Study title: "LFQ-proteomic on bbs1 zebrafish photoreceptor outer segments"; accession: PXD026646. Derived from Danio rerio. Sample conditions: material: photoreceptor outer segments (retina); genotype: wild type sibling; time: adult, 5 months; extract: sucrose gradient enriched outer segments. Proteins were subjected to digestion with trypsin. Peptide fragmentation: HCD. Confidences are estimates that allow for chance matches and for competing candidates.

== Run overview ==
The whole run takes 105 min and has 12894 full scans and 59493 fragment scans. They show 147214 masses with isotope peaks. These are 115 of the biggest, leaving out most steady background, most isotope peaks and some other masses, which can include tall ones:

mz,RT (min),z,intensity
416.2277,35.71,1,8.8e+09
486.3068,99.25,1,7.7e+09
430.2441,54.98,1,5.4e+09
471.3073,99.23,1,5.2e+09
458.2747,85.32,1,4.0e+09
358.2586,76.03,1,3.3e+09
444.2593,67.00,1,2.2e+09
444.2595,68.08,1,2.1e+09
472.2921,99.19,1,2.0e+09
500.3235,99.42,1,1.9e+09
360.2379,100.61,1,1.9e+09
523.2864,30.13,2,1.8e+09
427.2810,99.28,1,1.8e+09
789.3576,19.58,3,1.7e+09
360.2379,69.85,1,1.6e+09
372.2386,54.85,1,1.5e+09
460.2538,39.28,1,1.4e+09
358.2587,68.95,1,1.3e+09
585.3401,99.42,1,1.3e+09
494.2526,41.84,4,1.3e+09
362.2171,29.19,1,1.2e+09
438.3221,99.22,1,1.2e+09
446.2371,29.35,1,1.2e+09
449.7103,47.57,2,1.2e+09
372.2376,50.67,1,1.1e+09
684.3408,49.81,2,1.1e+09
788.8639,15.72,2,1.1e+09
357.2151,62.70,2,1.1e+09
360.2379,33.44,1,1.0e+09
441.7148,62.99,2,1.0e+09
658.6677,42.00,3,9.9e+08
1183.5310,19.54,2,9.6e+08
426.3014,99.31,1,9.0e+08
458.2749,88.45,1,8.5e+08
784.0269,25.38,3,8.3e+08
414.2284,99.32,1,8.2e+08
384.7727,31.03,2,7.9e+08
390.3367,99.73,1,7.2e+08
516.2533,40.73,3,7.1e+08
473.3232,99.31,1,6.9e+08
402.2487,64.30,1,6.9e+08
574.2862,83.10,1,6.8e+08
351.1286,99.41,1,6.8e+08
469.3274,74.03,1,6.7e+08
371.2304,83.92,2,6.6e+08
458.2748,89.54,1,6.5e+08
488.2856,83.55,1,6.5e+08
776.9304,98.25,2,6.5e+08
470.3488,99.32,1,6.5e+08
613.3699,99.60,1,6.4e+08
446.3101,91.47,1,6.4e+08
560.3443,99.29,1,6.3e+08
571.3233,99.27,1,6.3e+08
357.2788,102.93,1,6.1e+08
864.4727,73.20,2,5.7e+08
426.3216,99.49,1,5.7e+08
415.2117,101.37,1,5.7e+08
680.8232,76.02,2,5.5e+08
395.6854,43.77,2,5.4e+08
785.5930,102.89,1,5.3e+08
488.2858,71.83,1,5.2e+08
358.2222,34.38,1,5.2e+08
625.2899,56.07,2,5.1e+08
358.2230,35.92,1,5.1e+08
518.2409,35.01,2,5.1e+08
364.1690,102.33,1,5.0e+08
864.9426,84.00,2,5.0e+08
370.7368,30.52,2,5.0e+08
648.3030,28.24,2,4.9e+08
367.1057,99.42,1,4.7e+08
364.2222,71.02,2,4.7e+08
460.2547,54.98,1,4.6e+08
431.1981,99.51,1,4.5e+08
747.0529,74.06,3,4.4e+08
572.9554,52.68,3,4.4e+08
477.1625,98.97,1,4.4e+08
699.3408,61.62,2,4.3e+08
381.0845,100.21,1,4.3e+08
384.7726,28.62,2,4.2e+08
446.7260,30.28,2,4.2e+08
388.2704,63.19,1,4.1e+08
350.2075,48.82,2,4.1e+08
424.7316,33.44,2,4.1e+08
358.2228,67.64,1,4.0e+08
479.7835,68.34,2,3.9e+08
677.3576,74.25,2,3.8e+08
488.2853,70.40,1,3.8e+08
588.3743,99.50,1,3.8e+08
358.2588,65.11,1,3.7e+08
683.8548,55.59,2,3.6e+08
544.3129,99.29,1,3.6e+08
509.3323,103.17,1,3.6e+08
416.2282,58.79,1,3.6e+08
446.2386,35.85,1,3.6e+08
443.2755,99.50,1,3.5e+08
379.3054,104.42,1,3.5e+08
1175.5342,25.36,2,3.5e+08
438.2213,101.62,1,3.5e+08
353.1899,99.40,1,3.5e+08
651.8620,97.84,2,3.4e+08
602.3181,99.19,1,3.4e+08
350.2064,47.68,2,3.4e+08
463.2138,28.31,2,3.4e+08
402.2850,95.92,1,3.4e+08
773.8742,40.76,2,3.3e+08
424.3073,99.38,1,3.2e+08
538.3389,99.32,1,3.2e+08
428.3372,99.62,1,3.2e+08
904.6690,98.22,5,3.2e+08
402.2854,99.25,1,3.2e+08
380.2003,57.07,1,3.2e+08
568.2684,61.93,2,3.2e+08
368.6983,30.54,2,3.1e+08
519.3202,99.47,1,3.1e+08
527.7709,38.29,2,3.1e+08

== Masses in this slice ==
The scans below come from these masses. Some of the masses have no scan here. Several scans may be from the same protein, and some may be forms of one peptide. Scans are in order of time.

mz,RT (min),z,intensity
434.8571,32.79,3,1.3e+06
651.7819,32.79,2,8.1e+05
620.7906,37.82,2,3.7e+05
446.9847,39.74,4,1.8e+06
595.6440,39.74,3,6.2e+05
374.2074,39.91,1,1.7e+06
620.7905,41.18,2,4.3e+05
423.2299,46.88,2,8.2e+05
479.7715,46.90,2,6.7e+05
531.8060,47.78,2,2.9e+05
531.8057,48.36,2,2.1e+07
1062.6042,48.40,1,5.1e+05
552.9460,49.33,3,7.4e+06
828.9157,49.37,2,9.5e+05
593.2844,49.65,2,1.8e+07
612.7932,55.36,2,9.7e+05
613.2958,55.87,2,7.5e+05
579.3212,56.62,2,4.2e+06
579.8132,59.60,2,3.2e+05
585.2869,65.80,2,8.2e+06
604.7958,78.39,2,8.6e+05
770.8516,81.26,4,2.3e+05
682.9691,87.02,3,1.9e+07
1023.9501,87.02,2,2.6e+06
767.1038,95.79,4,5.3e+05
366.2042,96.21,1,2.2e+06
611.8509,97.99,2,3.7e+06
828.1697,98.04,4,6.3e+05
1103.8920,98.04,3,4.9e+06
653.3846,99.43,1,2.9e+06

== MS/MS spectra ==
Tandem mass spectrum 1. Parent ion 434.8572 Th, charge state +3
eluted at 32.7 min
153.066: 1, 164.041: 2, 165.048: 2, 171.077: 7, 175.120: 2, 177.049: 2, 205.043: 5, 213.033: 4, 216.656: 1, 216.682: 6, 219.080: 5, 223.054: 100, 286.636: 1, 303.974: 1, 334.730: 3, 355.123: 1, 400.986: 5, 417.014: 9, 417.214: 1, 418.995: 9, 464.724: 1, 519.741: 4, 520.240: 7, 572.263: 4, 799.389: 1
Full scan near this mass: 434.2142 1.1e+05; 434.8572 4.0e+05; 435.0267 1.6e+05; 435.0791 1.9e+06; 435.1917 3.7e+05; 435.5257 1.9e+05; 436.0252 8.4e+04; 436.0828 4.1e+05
Ion assignments:
175.120	y1
572.263	y4
286.636	y4(2+)
799.389	y6
464.724	y7(2+)
519.741	y8-H2O(2+)
520.240	y8-NH3(2+)
219.080	a2
Top hit: DMQENLHMER (90%)
Source protein: Phosphodiesterase (pde6a, Q800E7)

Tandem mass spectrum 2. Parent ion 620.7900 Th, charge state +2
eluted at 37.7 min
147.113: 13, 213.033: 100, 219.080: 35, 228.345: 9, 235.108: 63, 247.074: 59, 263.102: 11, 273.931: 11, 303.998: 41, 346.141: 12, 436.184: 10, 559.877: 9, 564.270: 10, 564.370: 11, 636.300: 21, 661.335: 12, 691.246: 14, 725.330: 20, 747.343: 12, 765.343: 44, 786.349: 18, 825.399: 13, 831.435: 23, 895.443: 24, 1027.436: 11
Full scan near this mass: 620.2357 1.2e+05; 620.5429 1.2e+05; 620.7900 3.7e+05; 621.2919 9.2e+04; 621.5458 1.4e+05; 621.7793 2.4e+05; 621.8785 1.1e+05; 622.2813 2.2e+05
Ion assignments:
147.113	y1
725.330	y6
895.443	y8
247.074	b2
346.141	b3
661.335	y6-CH4SO
831.435	y8-CH4SO
219.080	a2
Top hit: DMVAVM(+15.99)M(+15.99)AVNK (90%)
Source protein: Phosphodiesterase (pde6a, Q800E7)

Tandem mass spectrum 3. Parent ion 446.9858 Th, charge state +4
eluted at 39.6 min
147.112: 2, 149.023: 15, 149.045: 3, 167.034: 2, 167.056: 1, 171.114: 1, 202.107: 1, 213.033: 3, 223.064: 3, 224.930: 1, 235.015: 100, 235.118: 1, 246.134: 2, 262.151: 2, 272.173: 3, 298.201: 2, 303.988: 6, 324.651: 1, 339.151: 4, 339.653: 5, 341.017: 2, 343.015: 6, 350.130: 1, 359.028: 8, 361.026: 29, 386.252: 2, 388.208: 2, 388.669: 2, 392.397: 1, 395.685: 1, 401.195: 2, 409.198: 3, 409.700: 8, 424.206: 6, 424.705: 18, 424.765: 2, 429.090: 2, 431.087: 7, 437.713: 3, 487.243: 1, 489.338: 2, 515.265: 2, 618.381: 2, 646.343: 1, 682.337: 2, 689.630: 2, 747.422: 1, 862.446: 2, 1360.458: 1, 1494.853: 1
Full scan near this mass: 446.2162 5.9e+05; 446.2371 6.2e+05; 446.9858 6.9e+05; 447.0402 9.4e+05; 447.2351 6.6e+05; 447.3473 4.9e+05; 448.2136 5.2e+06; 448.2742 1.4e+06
Ion assignments:
147.112	y1
489.338	y4
618.381	y5
747.422	y6
862.446	y7
388.208	y10(3+)
515.265	y13(3+)
171.114	b2
487.243	y8-NH3(2+)
646.343	y11-H2O(2+)
Top hit: IGAPHFTAQDEETLKK (90%)
Source protein: Phosphodiesterase (pde6a, Q800E7)

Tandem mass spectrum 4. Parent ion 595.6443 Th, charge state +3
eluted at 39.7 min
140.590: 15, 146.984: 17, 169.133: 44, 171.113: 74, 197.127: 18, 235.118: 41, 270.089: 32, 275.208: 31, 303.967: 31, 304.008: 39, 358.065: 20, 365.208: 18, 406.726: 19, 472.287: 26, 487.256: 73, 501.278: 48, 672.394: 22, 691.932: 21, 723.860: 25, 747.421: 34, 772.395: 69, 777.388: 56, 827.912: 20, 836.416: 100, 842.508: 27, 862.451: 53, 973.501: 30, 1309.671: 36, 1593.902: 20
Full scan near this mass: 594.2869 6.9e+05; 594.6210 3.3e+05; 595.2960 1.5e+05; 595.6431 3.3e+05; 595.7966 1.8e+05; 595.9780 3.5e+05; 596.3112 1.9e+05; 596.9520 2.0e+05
Same neutral mass as scan 3, at another charge and at about the same time. The peaks in common include that scan's b2, y6 and y7.
Ion assignments:
275.208	y2
747.421	y6
862.451	y7
1309.671	y11
723.860	y12(2+)
772.395	y13(2+)
836.416	y15(2+)
171.113	b2
365.208	y6-H2O(2+)
973.501	y8-NH3
827.912	y15-NH3(2+)
235.118	int(PH)
Top hit: IGAPHFTAQDEETLKK (99%)
Source protein: Phosphodiesterase (pde6a, Q800E7)

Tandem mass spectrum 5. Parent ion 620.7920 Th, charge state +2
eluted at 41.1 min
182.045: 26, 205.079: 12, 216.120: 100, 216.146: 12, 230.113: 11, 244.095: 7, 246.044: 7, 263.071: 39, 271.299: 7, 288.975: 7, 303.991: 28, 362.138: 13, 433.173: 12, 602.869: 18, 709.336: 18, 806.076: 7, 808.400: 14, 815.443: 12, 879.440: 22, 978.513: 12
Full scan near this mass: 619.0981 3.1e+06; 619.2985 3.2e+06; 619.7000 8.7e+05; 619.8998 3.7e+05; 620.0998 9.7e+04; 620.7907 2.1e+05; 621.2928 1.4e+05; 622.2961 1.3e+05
Ion assignments:
709.336	y6
808.400	y7
879.440	y8
978.513	y9
263.071	b2
362.138	b3
433.173	b4
815.443	y8-CH4SO
Top hit: DM(+15.99)VAVMM(+15.99)AVNK (45%); alternatively DM(+15.99)VAVM(+15.99)MAVNK (45%)
Source protein: Phosphodiesterase (pde6a, Q800E7)

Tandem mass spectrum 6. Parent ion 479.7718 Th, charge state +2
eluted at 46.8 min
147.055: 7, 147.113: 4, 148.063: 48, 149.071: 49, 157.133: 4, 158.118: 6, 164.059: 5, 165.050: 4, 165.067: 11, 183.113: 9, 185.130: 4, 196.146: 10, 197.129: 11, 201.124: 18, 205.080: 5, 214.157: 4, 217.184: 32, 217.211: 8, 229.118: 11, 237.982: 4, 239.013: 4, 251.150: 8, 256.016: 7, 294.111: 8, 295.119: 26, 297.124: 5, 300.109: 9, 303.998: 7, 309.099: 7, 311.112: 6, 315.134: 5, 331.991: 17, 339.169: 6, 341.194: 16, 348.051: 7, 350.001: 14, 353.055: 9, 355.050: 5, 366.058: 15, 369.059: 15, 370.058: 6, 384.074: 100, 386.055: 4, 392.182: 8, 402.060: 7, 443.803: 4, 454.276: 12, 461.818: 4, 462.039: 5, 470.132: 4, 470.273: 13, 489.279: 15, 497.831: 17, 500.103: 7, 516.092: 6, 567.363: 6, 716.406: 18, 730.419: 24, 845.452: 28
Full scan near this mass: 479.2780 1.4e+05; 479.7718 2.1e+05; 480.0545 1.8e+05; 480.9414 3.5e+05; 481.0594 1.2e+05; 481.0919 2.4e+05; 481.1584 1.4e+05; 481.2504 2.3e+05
Ion assignments:
147.113	y1
341.194	y3
454.276	y4
567.363	y5
730.419	y6
845.452	y7
229.118	b2
392.182	b3
201.124	a2
Top hit: IDYILHGK (99%)
Source protein: Phosphodiesterase (pde6a, Q800E7)

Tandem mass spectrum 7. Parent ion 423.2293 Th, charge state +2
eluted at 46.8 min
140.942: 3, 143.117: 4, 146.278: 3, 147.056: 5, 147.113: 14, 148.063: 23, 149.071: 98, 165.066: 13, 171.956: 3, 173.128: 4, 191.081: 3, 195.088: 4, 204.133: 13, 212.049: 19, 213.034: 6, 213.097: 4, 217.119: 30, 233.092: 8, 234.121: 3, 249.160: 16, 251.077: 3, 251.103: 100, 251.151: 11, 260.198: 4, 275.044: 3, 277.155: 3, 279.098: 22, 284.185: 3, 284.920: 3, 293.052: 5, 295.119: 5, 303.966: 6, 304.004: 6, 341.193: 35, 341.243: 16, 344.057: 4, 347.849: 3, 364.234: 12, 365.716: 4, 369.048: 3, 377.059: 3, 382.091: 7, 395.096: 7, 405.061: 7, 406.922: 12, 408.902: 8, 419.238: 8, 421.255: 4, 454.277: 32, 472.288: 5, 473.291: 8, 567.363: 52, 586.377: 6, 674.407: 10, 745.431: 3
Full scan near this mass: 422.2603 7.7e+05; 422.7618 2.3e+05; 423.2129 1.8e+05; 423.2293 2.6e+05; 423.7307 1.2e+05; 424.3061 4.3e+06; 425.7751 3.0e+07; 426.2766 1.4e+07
Relative to scan 6, this peptide measures about 113.08 Da lighter. The two peak together, so the shorter may have broken off the longer in the ion source. The peaks in common include that scan's y1, y3, y4 and y5. Moved by the same mass: that scan's b3 to 279.098 (b2 here).
Ion assignments:
147.113	y1
204.133	y2
341.193	y3
454.277	y4
567.363	y5
284.185	y5(2+)
365.716	y6(2+)
279.098	b2
251.103	a2
364.234	int(ILH)
421.255	int(ILHG)
Top hit: DYILHGK (99%)
Source protein: Phosphodiesterase (pde6a, Q800E7)

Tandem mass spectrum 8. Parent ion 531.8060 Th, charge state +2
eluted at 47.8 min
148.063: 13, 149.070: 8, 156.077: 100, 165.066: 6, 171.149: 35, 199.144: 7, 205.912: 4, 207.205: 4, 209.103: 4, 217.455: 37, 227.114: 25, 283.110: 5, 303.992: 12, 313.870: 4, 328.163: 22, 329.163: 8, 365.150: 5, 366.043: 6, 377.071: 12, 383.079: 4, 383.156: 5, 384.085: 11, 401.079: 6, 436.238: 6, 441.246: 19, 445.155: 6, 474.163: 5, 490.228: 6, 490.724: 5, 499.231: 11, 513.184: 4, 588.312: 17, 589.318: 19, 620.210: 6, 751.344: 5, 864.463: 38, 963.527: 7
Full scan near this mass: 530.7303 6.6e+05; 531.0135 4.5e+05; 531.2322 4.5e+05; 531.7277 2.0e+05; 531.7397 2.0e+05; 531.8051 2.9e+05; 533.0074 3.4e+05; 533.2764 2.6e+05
Ion assignments:
436.238	y4
864.463	y8
963.527	y9
199.144	b2
171.149	a2
Top hit: VVSDLLSTTK (90%)
Source protein: Phosphodiesterase (pde6a, Q800E7)

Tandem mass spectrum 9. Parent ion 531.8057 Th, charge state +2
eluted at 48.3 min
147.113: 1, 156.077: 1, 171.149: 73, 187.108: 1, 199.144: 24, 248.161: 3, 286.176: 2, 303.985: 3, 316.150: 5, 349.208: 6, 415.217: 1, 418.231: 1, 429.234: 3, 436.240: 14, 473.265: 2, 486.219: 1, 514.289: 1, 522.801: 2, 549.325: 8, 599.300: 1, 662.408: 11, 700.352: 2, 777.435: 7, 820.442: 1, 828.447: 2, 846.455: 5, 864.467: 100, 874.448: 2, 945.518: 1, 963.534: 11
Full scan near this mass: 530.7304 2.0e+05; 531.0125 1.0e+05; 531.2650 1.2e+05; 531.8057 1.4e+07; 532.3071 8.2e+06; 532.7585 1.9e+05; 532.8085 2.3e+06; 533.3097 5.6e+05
Same precursor as scan 8. Recurring here: that scan's b2, y4, y8 and y9.
Ion assignments:
147.113	y1
248.161	y2
349.208	y3
436.240	y4
549.325	y5
662.408	y6
777.435	y7
864.467	y8
963.534	y9
199.144	b2
286.176	b3
514.289	b5
418.231	y4-H2O
846.455	y8-H2O
945.518	y9-H2O
473.265	y9-H2O(2+)
171.149	a2
522.801	parent-H2O(2+)
187.108	int(VS)
316.150	int(SDL)
415.217	int(VSDL)
429.234	int(SDLL)
Top hit: VVSDLLSTTK (99%)
Source protein: Phosphodiesterase (pde6a, Q800E7)

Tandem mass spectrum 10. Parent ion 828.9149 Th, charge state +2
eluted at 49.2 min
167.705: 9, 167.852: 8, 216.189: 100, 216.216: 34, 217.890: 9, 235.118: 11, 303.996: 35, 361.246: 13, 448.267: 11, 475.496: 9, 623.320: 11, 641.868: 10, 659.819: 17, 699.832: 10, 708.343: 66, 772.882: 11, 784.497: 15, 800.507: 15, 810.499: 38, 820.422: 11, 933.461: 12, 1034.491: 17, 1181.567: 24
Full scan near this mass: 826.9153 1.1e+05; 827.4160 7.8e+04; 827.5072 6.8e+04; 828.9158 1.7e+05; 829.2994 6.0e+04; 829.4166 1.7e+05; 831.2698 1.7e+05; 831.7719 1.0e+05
Against scan 4, the neutral mass is about 128.10 Da lighter. Moved by the same mass, divided by the ion's charge: scan 4's y11 to 1181.567 (y10 here), y12(2+) to 659.819 (y11(2+) here), y13(2+) to 708.343 (y12(2+) here).
Ion assignments:
361.246	y3
933.461	y8
1034.491	y9
1181.567	y10
659.819	y11(2+)
708.343	y12(2+)
623.320	b6
699.832	y12-NH3(2+)
Top hit: IGAPHFTAQDEETLK (90%)
Source protein: Phosphodiesterase (pde6a, Q800E7)

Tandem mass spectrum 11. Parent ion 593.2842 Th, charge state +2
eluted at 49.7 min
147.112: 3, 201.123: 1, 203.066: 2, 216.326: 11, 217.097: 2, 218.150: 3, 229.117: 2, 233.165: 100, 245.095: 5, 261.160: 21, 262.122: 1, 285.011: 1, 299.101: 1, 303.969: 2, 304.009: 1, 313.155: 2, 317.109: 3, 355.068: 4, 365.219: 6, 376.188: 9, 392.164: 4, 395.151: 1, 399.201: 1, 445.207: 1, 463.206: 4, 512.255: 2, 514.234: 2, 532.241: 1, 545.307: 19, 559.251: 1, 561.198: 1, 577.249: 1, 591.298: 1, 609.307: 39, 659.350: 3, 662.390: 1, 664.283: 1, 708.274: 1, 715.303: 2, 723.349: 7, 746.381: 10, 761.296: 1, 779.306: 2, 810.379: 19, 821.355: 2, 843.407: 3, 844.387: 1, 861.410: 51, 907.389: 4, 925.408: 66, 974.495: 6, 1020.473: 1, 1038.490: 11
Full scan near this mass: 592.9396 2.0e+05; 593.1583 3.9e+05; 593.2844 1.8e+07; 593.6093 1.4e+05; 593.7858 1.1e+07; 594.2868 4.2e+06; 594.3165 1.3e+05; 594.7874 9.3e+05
Ion assignments:
147.112	y1
218.150	y2
365.219	y3
512.255	y4
609.307	y5
723.349	y6
810.379	y7
925.408	y8
463.206	y8(2+)
1038.490	y9
261.160	b2
376.188	b3
821.355	b7
201.123	y2-NH3
545.307	y5-CH4SO
659.350	y6-CH4SO
746.381	y7-CH4SO
861.410	y8-CH4SO
907.389	y8-H2O
974.495	y9-CH4SO
1020.473	y9-H2O
445.207	b4-H2O
559.251	b5-H2O
233.165	a2
203.066	int(DS)
229.117	int(LD)
245.095	int(PM(+15.99))
299.101	int(DSN-H2O)
317.109	int(DSN)
392.164	int(PM(+15.99)F)
Top hit: FLDSNPM(+15.99)FAK (99%)
Source protein: Phosphodiesterase (pde6a, Q800E7)

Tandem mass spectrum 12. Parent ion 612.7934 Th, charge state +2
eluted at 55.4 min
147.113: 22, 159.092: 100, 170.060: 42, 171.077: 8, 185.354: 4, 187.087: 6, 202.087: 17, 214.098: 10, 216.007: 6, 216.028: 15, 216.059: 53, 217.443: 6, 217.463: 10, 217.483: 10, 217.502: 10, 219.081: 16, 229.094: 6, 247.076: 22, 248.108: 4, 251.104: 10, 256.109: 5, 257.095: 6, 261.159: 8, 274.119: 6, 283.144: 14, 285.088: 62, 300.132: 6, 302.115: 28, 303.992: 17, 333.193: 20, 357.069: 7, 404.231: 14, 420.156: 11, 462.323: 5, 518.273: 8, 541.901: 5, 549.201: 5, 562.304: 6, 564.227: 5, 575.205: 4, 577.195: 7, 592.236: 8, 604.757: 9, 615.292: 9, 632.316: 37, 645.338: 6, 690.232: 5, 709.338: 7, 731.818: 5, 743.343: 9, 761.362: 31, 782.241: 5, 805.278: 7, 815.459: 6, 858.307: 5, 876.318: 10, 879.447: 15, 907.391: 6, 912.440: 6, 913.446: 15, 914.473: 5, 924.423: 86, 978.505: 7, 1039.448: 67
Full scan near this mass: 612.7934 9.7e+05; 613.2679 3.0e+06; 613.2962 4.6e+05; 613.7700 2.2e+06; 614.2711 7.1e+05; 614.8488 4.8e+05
Against scan 2, the neutral mass is about 15.99 Da lighter. Shared peaks include scan 2's b2 and y1. Shifted by that mass: scan 2's y6 to 709.338, y8 to 879.447.
Ion assignments:
147.113	y1
261.159	y2
562.304	y5
709.338	y6
879.447	y8
978.505	y9
247.076	b2
645.338	y6-CH4SO
219.081	a2
Top hit: DMVAVM(+15.99)MAVNK (85%)
Source protein: Phosphodiesterase (pde6a, Q800E7)
Likely interfering peptide: WDYENNAWK, charge 2, m/z 613.27; its peaks: b2 302.115, y2 333.193, y3 404.231, y4 518.273, y5 632.316, y6 761.362, y7 924.423, y8 1039.448

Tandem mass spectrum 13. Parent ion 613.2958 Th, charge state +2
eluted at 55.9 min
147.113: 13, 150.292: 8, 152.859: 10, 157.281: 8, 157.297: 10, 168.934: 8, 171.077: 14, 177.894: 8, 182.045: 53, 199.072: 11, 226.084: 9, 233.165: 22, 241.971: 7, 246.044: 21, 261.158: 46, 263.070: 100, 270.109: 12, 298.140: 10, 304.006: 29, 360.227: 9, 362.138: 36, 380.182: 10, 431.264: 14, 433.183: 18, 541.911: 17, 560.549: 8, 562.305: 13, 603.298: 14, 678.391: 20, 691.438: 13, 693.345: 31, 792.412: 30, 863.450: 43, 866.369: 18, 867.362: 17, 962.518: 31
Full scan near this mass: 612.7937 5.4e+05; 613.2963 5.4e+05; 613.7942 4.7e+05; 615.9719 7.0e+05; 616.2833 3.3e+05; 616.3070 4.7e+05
Ion assignments:
147.113	y1
261.158	y2
360.227	y3
431.264	y4
562.305	y5
693.345	y6
792.412	y7
863.450	y8
962.518	y9
263.070	b2
362.138	b3
433.183	b4
199.072	b2-CH4SO
298.140	b3-CH4SO
Top hit: DM(+15.99)VAVMMAVNK as its M+1 isotope (99%)
Source protein: Phosphodiesterase (pde6a, Q800E7)

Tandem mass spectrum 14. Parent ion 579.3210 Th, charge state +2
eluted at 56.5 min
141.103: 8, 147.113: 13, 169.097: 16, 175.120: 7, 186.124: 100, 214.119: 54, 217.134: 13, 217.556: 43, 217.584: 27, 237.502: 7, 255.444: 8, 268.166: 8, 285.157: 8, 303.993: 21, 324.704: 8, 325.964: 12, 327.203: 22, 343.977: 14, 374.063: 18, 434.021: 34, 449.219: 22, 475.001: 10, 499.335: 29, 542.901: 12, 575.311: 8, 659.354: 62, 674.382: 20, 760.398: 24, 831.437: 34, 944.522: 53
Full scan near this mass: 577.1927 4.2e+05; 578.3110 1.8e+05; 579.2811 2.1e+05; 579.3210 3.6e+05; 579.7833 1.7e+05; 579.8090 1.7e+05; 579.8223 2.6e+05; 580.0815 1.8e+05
Ion assignments:
147.113	y1
449.219	y4
659.354	y6
760.398	y7
831.437	y8
944.522	y9
214.119	b2
327.203	b3
186.124	a2
Top hit: NVLATPIMNGK (99%)
Source protein: Phosphodiesterase (pde6a, Q800E7)

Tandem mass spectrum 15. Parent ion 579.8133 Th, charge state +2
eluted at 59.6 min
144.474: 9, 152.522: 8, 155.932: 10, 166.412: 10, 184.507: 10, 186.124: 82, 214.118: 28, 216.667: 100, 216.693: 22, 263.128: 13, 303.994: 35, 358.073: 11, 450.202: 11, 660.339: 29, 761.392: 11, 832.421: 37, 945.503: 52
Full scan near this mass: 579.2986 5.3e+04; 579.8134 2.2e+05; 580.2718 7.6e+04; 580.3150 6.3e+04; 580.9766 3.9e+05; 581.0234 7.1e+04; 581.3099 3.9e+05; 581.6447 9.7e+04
Compared with scan 14, the neutral mass is about 0.98 Da heavier. The peaks in common include scan 14's b2. Shifted by that mass: that scan's y4 to 450.202, y6 to 660.339, y7 to 761.392, y8 to 832.421, y9 to 945.503.
Ion assignments:
450.202	y4
660.339	y6
761.392	y7
832.421	y8
945.503	y9
214.118	b2
186.124	a2
Top hit: NVLATPIMN(+0.98)GK (90%)
Source protein: Phosphodiesterase (pde6a, Q800E7)

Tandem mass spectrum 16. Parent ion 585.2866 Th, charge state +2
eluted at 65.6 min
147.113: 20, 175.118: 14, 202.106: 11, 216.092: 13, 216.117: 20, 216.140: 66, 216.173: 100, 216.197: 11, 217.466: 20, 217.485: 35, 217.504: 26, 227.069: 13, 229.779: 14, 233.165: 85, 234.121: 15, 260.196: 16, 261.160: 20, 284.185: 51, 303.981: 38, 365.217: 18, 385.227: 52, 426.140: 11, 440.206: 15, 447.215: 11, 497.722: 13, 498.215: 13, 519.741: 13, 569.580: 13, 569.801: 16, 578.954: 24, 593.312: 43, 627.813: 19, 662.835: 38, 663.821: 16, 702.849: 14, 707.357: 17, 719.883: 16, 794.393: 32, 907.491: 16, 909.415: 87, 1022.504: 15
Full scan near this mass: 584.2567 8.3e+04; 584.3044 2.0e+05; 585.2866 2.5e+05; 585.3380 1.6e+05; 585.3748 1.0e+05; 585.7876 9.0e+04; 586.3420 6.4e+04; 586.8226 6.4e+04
Compared with scan 11, this peptide measures about 16.00 Da lighter. Shared peaks include that scan's b2, y1 and y3. Moved by the same mass: scan 11's y5 to 593.312, y6 to 707.357, y7 to 794.393, y8 to 909.415, y9 to 1022.504.
Ion assignments:
147.113	y1
365.217	y3
593.312	y5
707.357	y6
794.393	y7
909.415	y8
1022.504	y9
261.160	b2
233.165	a2
Top hit: FLDSNPMFAK (99%)
Source protein: Phosphodiesterase (pde6a, Q800E7)

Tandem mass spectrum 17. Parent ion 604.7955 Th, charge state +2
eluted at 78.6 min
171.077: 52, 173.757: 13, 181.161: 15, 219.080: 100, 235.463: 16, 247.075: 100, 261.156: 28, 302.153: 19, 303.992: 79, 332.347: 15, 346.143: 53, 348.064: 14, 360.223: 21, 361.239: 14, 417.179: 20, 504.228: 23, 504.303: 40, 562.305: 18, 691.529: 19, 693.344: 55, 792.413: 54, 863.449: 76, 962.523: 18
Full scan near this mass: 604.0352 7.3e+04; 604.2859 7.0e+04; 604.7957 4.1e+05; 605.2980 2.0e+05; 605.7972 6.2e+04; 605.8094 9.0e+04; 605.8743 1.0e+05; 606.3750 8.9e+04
Relative to scan 12, this peptide measures about 16.00 Da lighter. Recurring here: that scan's b2, y2 and y5. Moved by the same mass: scan 12's y6 to 693.344, y8 to 863.449, y9 to 962.523.
Ion assignments:
261.156	y2
360.223	y3
562.305	y5
693.344	y6
792.413	y7
863.449	y8
962.523	y9
247.075	b2
346.143	b3
417.179	b4
219.080	a2
302.153	int(MVA)
Top hit: DMVAVMMAVNK (99%)
Source protein: Phosphodiesterase (pde6a, Q800E7)

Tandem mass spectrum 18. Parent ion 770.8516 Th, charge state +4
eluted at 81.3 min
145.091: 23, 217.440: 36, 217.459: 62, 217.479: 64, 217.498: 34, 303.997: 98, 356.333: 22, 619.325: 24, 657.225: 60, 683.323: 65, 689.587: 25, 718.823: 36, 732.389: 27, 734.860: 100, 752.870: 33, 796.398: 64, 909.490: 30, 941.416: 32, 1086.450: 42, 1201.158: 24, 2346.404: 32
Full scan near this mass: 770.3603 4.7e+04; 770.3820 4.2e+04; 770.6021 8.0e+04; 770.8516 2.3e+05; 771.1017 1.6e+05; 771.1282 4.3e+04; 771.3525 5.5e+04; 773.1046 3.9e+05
Ion assignments:
683.323	y5
796.398	y6
909.490	y7
941.416	b17(2+)
Top hit: QTAVDISSHHELSSMEEC(+57.02)EIIFDM(+15.99)VR as its M+1 isotope (60%)
Source protein: Phosphodiesterase (pde6a, Q800E7), if the peptide is right

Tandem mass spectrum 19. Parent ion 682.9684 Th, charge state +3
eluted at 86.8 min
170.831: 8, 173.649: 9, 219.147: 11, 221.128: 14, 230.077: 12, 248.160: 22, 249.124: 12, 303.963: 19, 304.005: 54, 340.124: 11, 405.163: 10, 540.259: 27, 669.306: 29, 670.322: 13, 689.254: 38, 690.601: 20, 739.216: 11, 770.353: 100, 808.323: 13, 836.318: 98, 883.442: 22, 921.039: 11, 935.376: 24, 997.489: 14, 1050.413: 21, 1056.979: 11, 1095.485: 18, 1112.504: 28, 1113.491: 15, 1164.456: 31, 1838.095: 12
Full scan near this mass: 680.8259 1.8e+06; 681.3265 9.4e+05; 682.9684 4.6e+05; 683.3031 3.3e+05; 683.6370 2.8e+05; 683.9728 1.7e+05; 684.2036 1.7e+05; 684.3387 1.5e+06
Ion assignments:
248.160	y2
540.259	y4
669.306	y5
770.353	y6
883.442	y7
997.489	y8
1112.504	y9
340.124	b3
689.254	b6
836.318	b7
935.376	b8
1050.413	b9
1164.456	b10
1095.485	y9-NH3
808.323	a7
230.077	int(DN)
Top hit: DSHFSDFVDNLTEYETK (99%)
Source protein: Phosphodiesterase (pde6a, Q800E7)

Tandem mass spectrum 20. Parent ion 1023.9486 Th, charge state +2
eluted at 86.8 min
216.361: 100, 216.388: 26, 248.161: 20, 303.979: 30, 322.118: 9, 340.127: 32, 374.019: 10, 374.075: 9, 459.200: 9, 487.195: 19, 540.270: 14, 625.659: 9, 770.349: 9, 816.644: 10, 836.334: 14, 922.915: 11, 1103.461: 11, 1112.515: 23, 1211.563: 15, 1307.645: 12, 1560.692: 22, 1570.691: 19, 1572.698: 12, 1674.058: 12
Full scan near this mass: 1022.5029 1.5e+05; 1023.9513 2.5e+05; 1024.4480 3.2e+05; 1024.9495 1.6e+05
Same neutral mass as scan 19, in a different charge state and at about the same time. Shared peaks include scan 19's b3, b7, y2, y4, y6 and y9.
Ion assignments:
248.161	y2
540.270	y4
770.349	y6
1112.515	y9
1211.563	y10
1560.692	y13
922.915	y15(2+)
340.127	b3
487.195	b4
836.334	b7
322.118	b3-H2O
459.200	b8-H2O(2+)
Top hit: DSHFSDFVDNLTEYETK (99%)
Source protein: Phosphodiesterase (pde6a, Q800E7)

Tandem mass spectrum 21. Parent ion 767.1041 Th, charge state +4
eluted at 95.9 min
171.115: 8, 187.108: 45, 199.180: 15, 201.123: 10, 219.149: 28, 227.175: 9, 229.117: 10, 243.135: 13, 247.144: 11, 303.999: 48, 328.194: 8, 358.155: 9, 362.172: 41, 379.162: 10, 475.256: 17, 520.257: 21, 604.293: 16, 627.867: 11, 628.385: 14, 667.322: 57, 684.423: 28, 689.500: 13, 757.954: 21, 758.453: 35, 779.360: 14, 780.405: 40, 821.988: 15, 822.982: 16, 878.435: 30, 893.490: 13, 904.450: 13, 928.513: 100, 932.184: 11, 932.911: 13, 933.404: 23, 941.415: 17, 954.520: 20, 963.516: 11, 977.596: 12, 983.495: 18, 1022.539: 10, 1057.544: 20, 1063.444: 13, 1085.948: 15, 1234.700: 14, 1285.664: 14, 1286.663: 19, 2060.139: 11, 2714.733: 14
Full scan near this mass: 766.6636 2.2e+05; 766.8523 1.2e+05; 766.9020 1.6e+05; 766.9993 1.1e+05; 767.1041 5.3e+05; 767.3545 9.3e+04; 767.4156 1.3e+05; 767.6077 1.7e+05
Ion assignments:
520.257	y4
667.322	y5
780.405	y6
893.490	y7
1022.539	y8
941.415	b17(2+)
1085.948	b19(2+)
932.911	b17-NH3(2+)
933.404	b17-NH3(2+) isotope
Top hit: QTAVDISSHHELSSMEEC(+57.02)EIIFDMVR as its M+2 isotope (60%)
Source protein: Phosphodiesterase (pde6a, Q800E7), if the peptide is right

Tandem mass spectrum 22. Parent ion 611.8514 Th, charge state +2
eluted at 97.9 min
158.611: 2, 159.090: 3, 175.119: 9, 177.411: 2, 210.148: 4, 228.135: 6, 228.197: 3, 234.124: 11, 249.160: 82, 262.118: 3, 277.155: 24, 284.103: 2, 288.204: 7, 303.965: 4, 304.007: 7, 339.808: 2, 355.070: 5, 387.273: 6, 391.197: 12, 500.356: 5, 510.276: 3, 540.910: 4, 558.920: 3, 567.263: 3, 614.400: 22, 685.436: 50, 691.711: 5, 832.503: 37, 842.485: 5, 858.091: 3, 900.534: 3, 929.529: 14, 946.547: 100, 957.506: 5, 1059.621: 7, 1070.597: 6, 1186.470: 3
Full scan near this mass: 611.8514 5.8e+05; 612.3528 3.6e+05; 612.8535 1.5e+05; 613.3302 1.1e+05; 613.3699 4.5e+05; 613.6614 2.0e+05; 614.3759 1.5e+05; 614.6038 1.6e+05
Ion assignments:
175.119	y1
288.204	y2
387.273	y3
500.356	y4
614.400	y5
685.436	y6
832.503	y7
946.547	y8
1059.621	y9
277.155	b2
391.197	b3
929.529	y8-NH3
249.160	a2
228.135	int(LN)
234.124	int(NF-CO)
262.118	int(NF)
Top hit: YLNFANLVLR (99%)
Source protein: Phosphodiesterase (pde6a, Q800E7)

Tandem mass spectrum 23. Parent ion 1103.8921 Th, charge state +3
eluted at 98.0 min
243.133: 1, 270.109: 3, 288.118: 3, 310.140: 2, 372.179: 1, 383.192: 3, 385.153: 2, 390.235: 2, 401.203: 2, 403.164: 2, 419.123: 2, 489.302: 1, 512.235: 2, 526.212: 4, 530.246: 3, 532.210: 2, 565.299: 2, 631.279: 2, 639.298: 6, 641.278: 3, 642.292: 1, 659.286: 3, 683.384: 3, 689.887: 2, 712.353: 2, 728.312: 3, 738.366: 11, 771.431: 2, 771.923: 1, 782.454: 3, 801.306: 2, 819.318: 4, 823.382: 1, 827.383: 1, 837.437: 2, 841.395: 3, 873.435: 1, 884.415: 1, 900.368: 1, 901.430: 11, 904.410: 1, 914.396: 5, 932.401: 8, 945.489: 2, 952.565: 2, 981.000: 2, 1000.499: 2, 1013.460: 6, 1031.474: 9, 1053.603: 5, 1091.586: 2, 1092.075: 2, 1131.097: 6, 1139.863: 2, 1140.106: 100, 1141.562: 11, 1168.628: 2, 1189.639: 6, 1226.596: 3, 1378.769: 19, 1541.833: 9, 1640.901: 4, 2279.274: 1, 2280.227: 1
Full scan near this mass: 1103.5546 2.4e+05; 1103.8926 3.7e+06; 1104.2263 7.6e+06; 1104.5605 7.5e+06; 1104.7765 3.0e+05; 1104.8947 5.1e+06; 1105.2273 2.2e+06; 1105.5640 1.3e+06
Ion assignments:
390.235	y4
489.302	y5
683.384	y7
782.454	y8
952.565	y10
1053.603	y11
1168.628	y12
1378.769	y14
689.887	y14(2+)
1541.833	y15
1640.901	y16
1091.586	y21(2+)
1140.106	y22(2+)
1189.639	y23(2+)
288.118	b3
401.203	b4
530.246	b5
659.286	b6
819.318	b7
932.401	b8
1031.474	b9
1131.097	y22-H2O(2+)
270.109	b3-H2O
383.192	b4-H2O
512.235	b5-H2O
641.278	b6-H2O
801.306	b7-H2O
914.396	b8-H2O
1013.460	b9-H2O
904.410	a8
243.133	int(LE)
310.140	int(PPD)
372.179	int(LEE)
385.153	int(EC(+57.02)L-H2O)
403.164	int(EC(+57.02)L)
419.123	int(EEC(+57.02))
526.212	int(PPDSE)
532.210	int(LEEC(+57.02))
639.298	int(PPDSEI)
Top hit: DATLEEC(+57.02)LVPPDSEIVYPLDTGIVGHVATAK (99%)
Source protein: Phosphodiesterase (pde6a, Q800E7)

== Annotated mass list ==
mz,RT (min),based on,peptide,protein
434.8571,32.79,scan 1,DMQENLHMER,pde6a
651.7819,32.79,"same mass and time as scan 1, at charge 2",DMQENLHMER,pde6a
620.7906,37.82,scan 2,DMVAVM(+15.99)M(+15.99)AVNK,pde6a
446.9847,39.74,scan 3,IGAPHFTAQDEETLKK,pde6a
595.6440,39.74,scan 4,IGAPHFTAQDEETLKK,pde6a
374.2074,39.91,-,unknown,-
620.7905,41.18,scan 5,DM(+15.99)VAVMM(+15.99)AVNK (site uncertain),pde6a
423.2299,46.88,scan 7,DYILHGK,pde6a
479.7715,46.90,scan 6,IDYILHGK,pde6a
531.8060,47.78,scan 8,VVSDLLSTTK,pde6a
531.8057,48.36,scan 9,VVSDLLSTTK,pde6a
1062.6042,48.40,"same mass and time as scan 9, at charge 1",VVSDLLSTTK,pde6a
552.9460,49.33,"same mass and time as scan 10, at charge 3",IGAPHFTAQDEETLK,pde6a
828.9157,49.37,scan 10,IGAPHFTAQDEETLK,pde6a
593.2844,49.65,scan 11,FLDSNPM(+15.99)FAK,pde6a
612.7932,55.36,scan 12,DMVAVM(+15.99)MAVNK,pde6a
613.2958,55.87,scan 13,DM(+15.99)VAVMMAVNK as its M+1 isotope,pde6a
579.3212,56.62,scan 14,NVLATPIMNGK,pde6a
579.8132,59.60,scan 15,NVLATPIMN(+0.98)GK,pde6a
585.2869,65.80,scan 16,FLDSNPMFAK,pde6a
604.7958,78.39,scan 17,DMVAVMMAVNK,pde6a
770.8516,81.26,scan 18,QTAVDISSHHELSSMEEC(+57.02)EIIFDM(+15.99)VR as its M+1 isotope (uncertain),"pde6a, if the peptide is right"
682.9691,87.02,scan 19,DSHFSDFVDNLTEYETK,pde6a
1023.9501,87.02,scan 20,DSHFSDFVDNLTEYETK,pde6a
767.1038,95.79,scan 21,QTAVDISSHHELSSMEEC(+57.02)EIIFDMVR as its M+2 isotope (uncertain),"pde6a, if the peptide is right"
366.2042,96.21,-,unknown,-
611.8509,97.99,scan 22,YLNFANLVLR,pde6a
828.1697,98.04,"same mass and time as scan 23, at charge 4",DATLEEC(+57.02)LVPPDSEIVYPLDTGIVGHVATAK,pde6a
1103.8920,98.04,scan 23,DATLEEC(+57.02)LVPPDSEIVYPLDTGIVGHVATAK,pde6a
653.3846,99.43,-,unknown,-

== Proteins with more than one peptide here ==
- Scans 1, 2, 3, 4, 5, 6, 7, 8, 9, 10, 11, 12, 13, 14, 15, 16, 17, 19, 20, 22 and 23: 12 peptides of Phosphodiesterase (pde6a, Q800E7). These scans cover residues 12-21, 32-41, 68-77, 119-149, 160-224 and 320-327 of its 858 residues. Scans 18 and 21 may belong here too.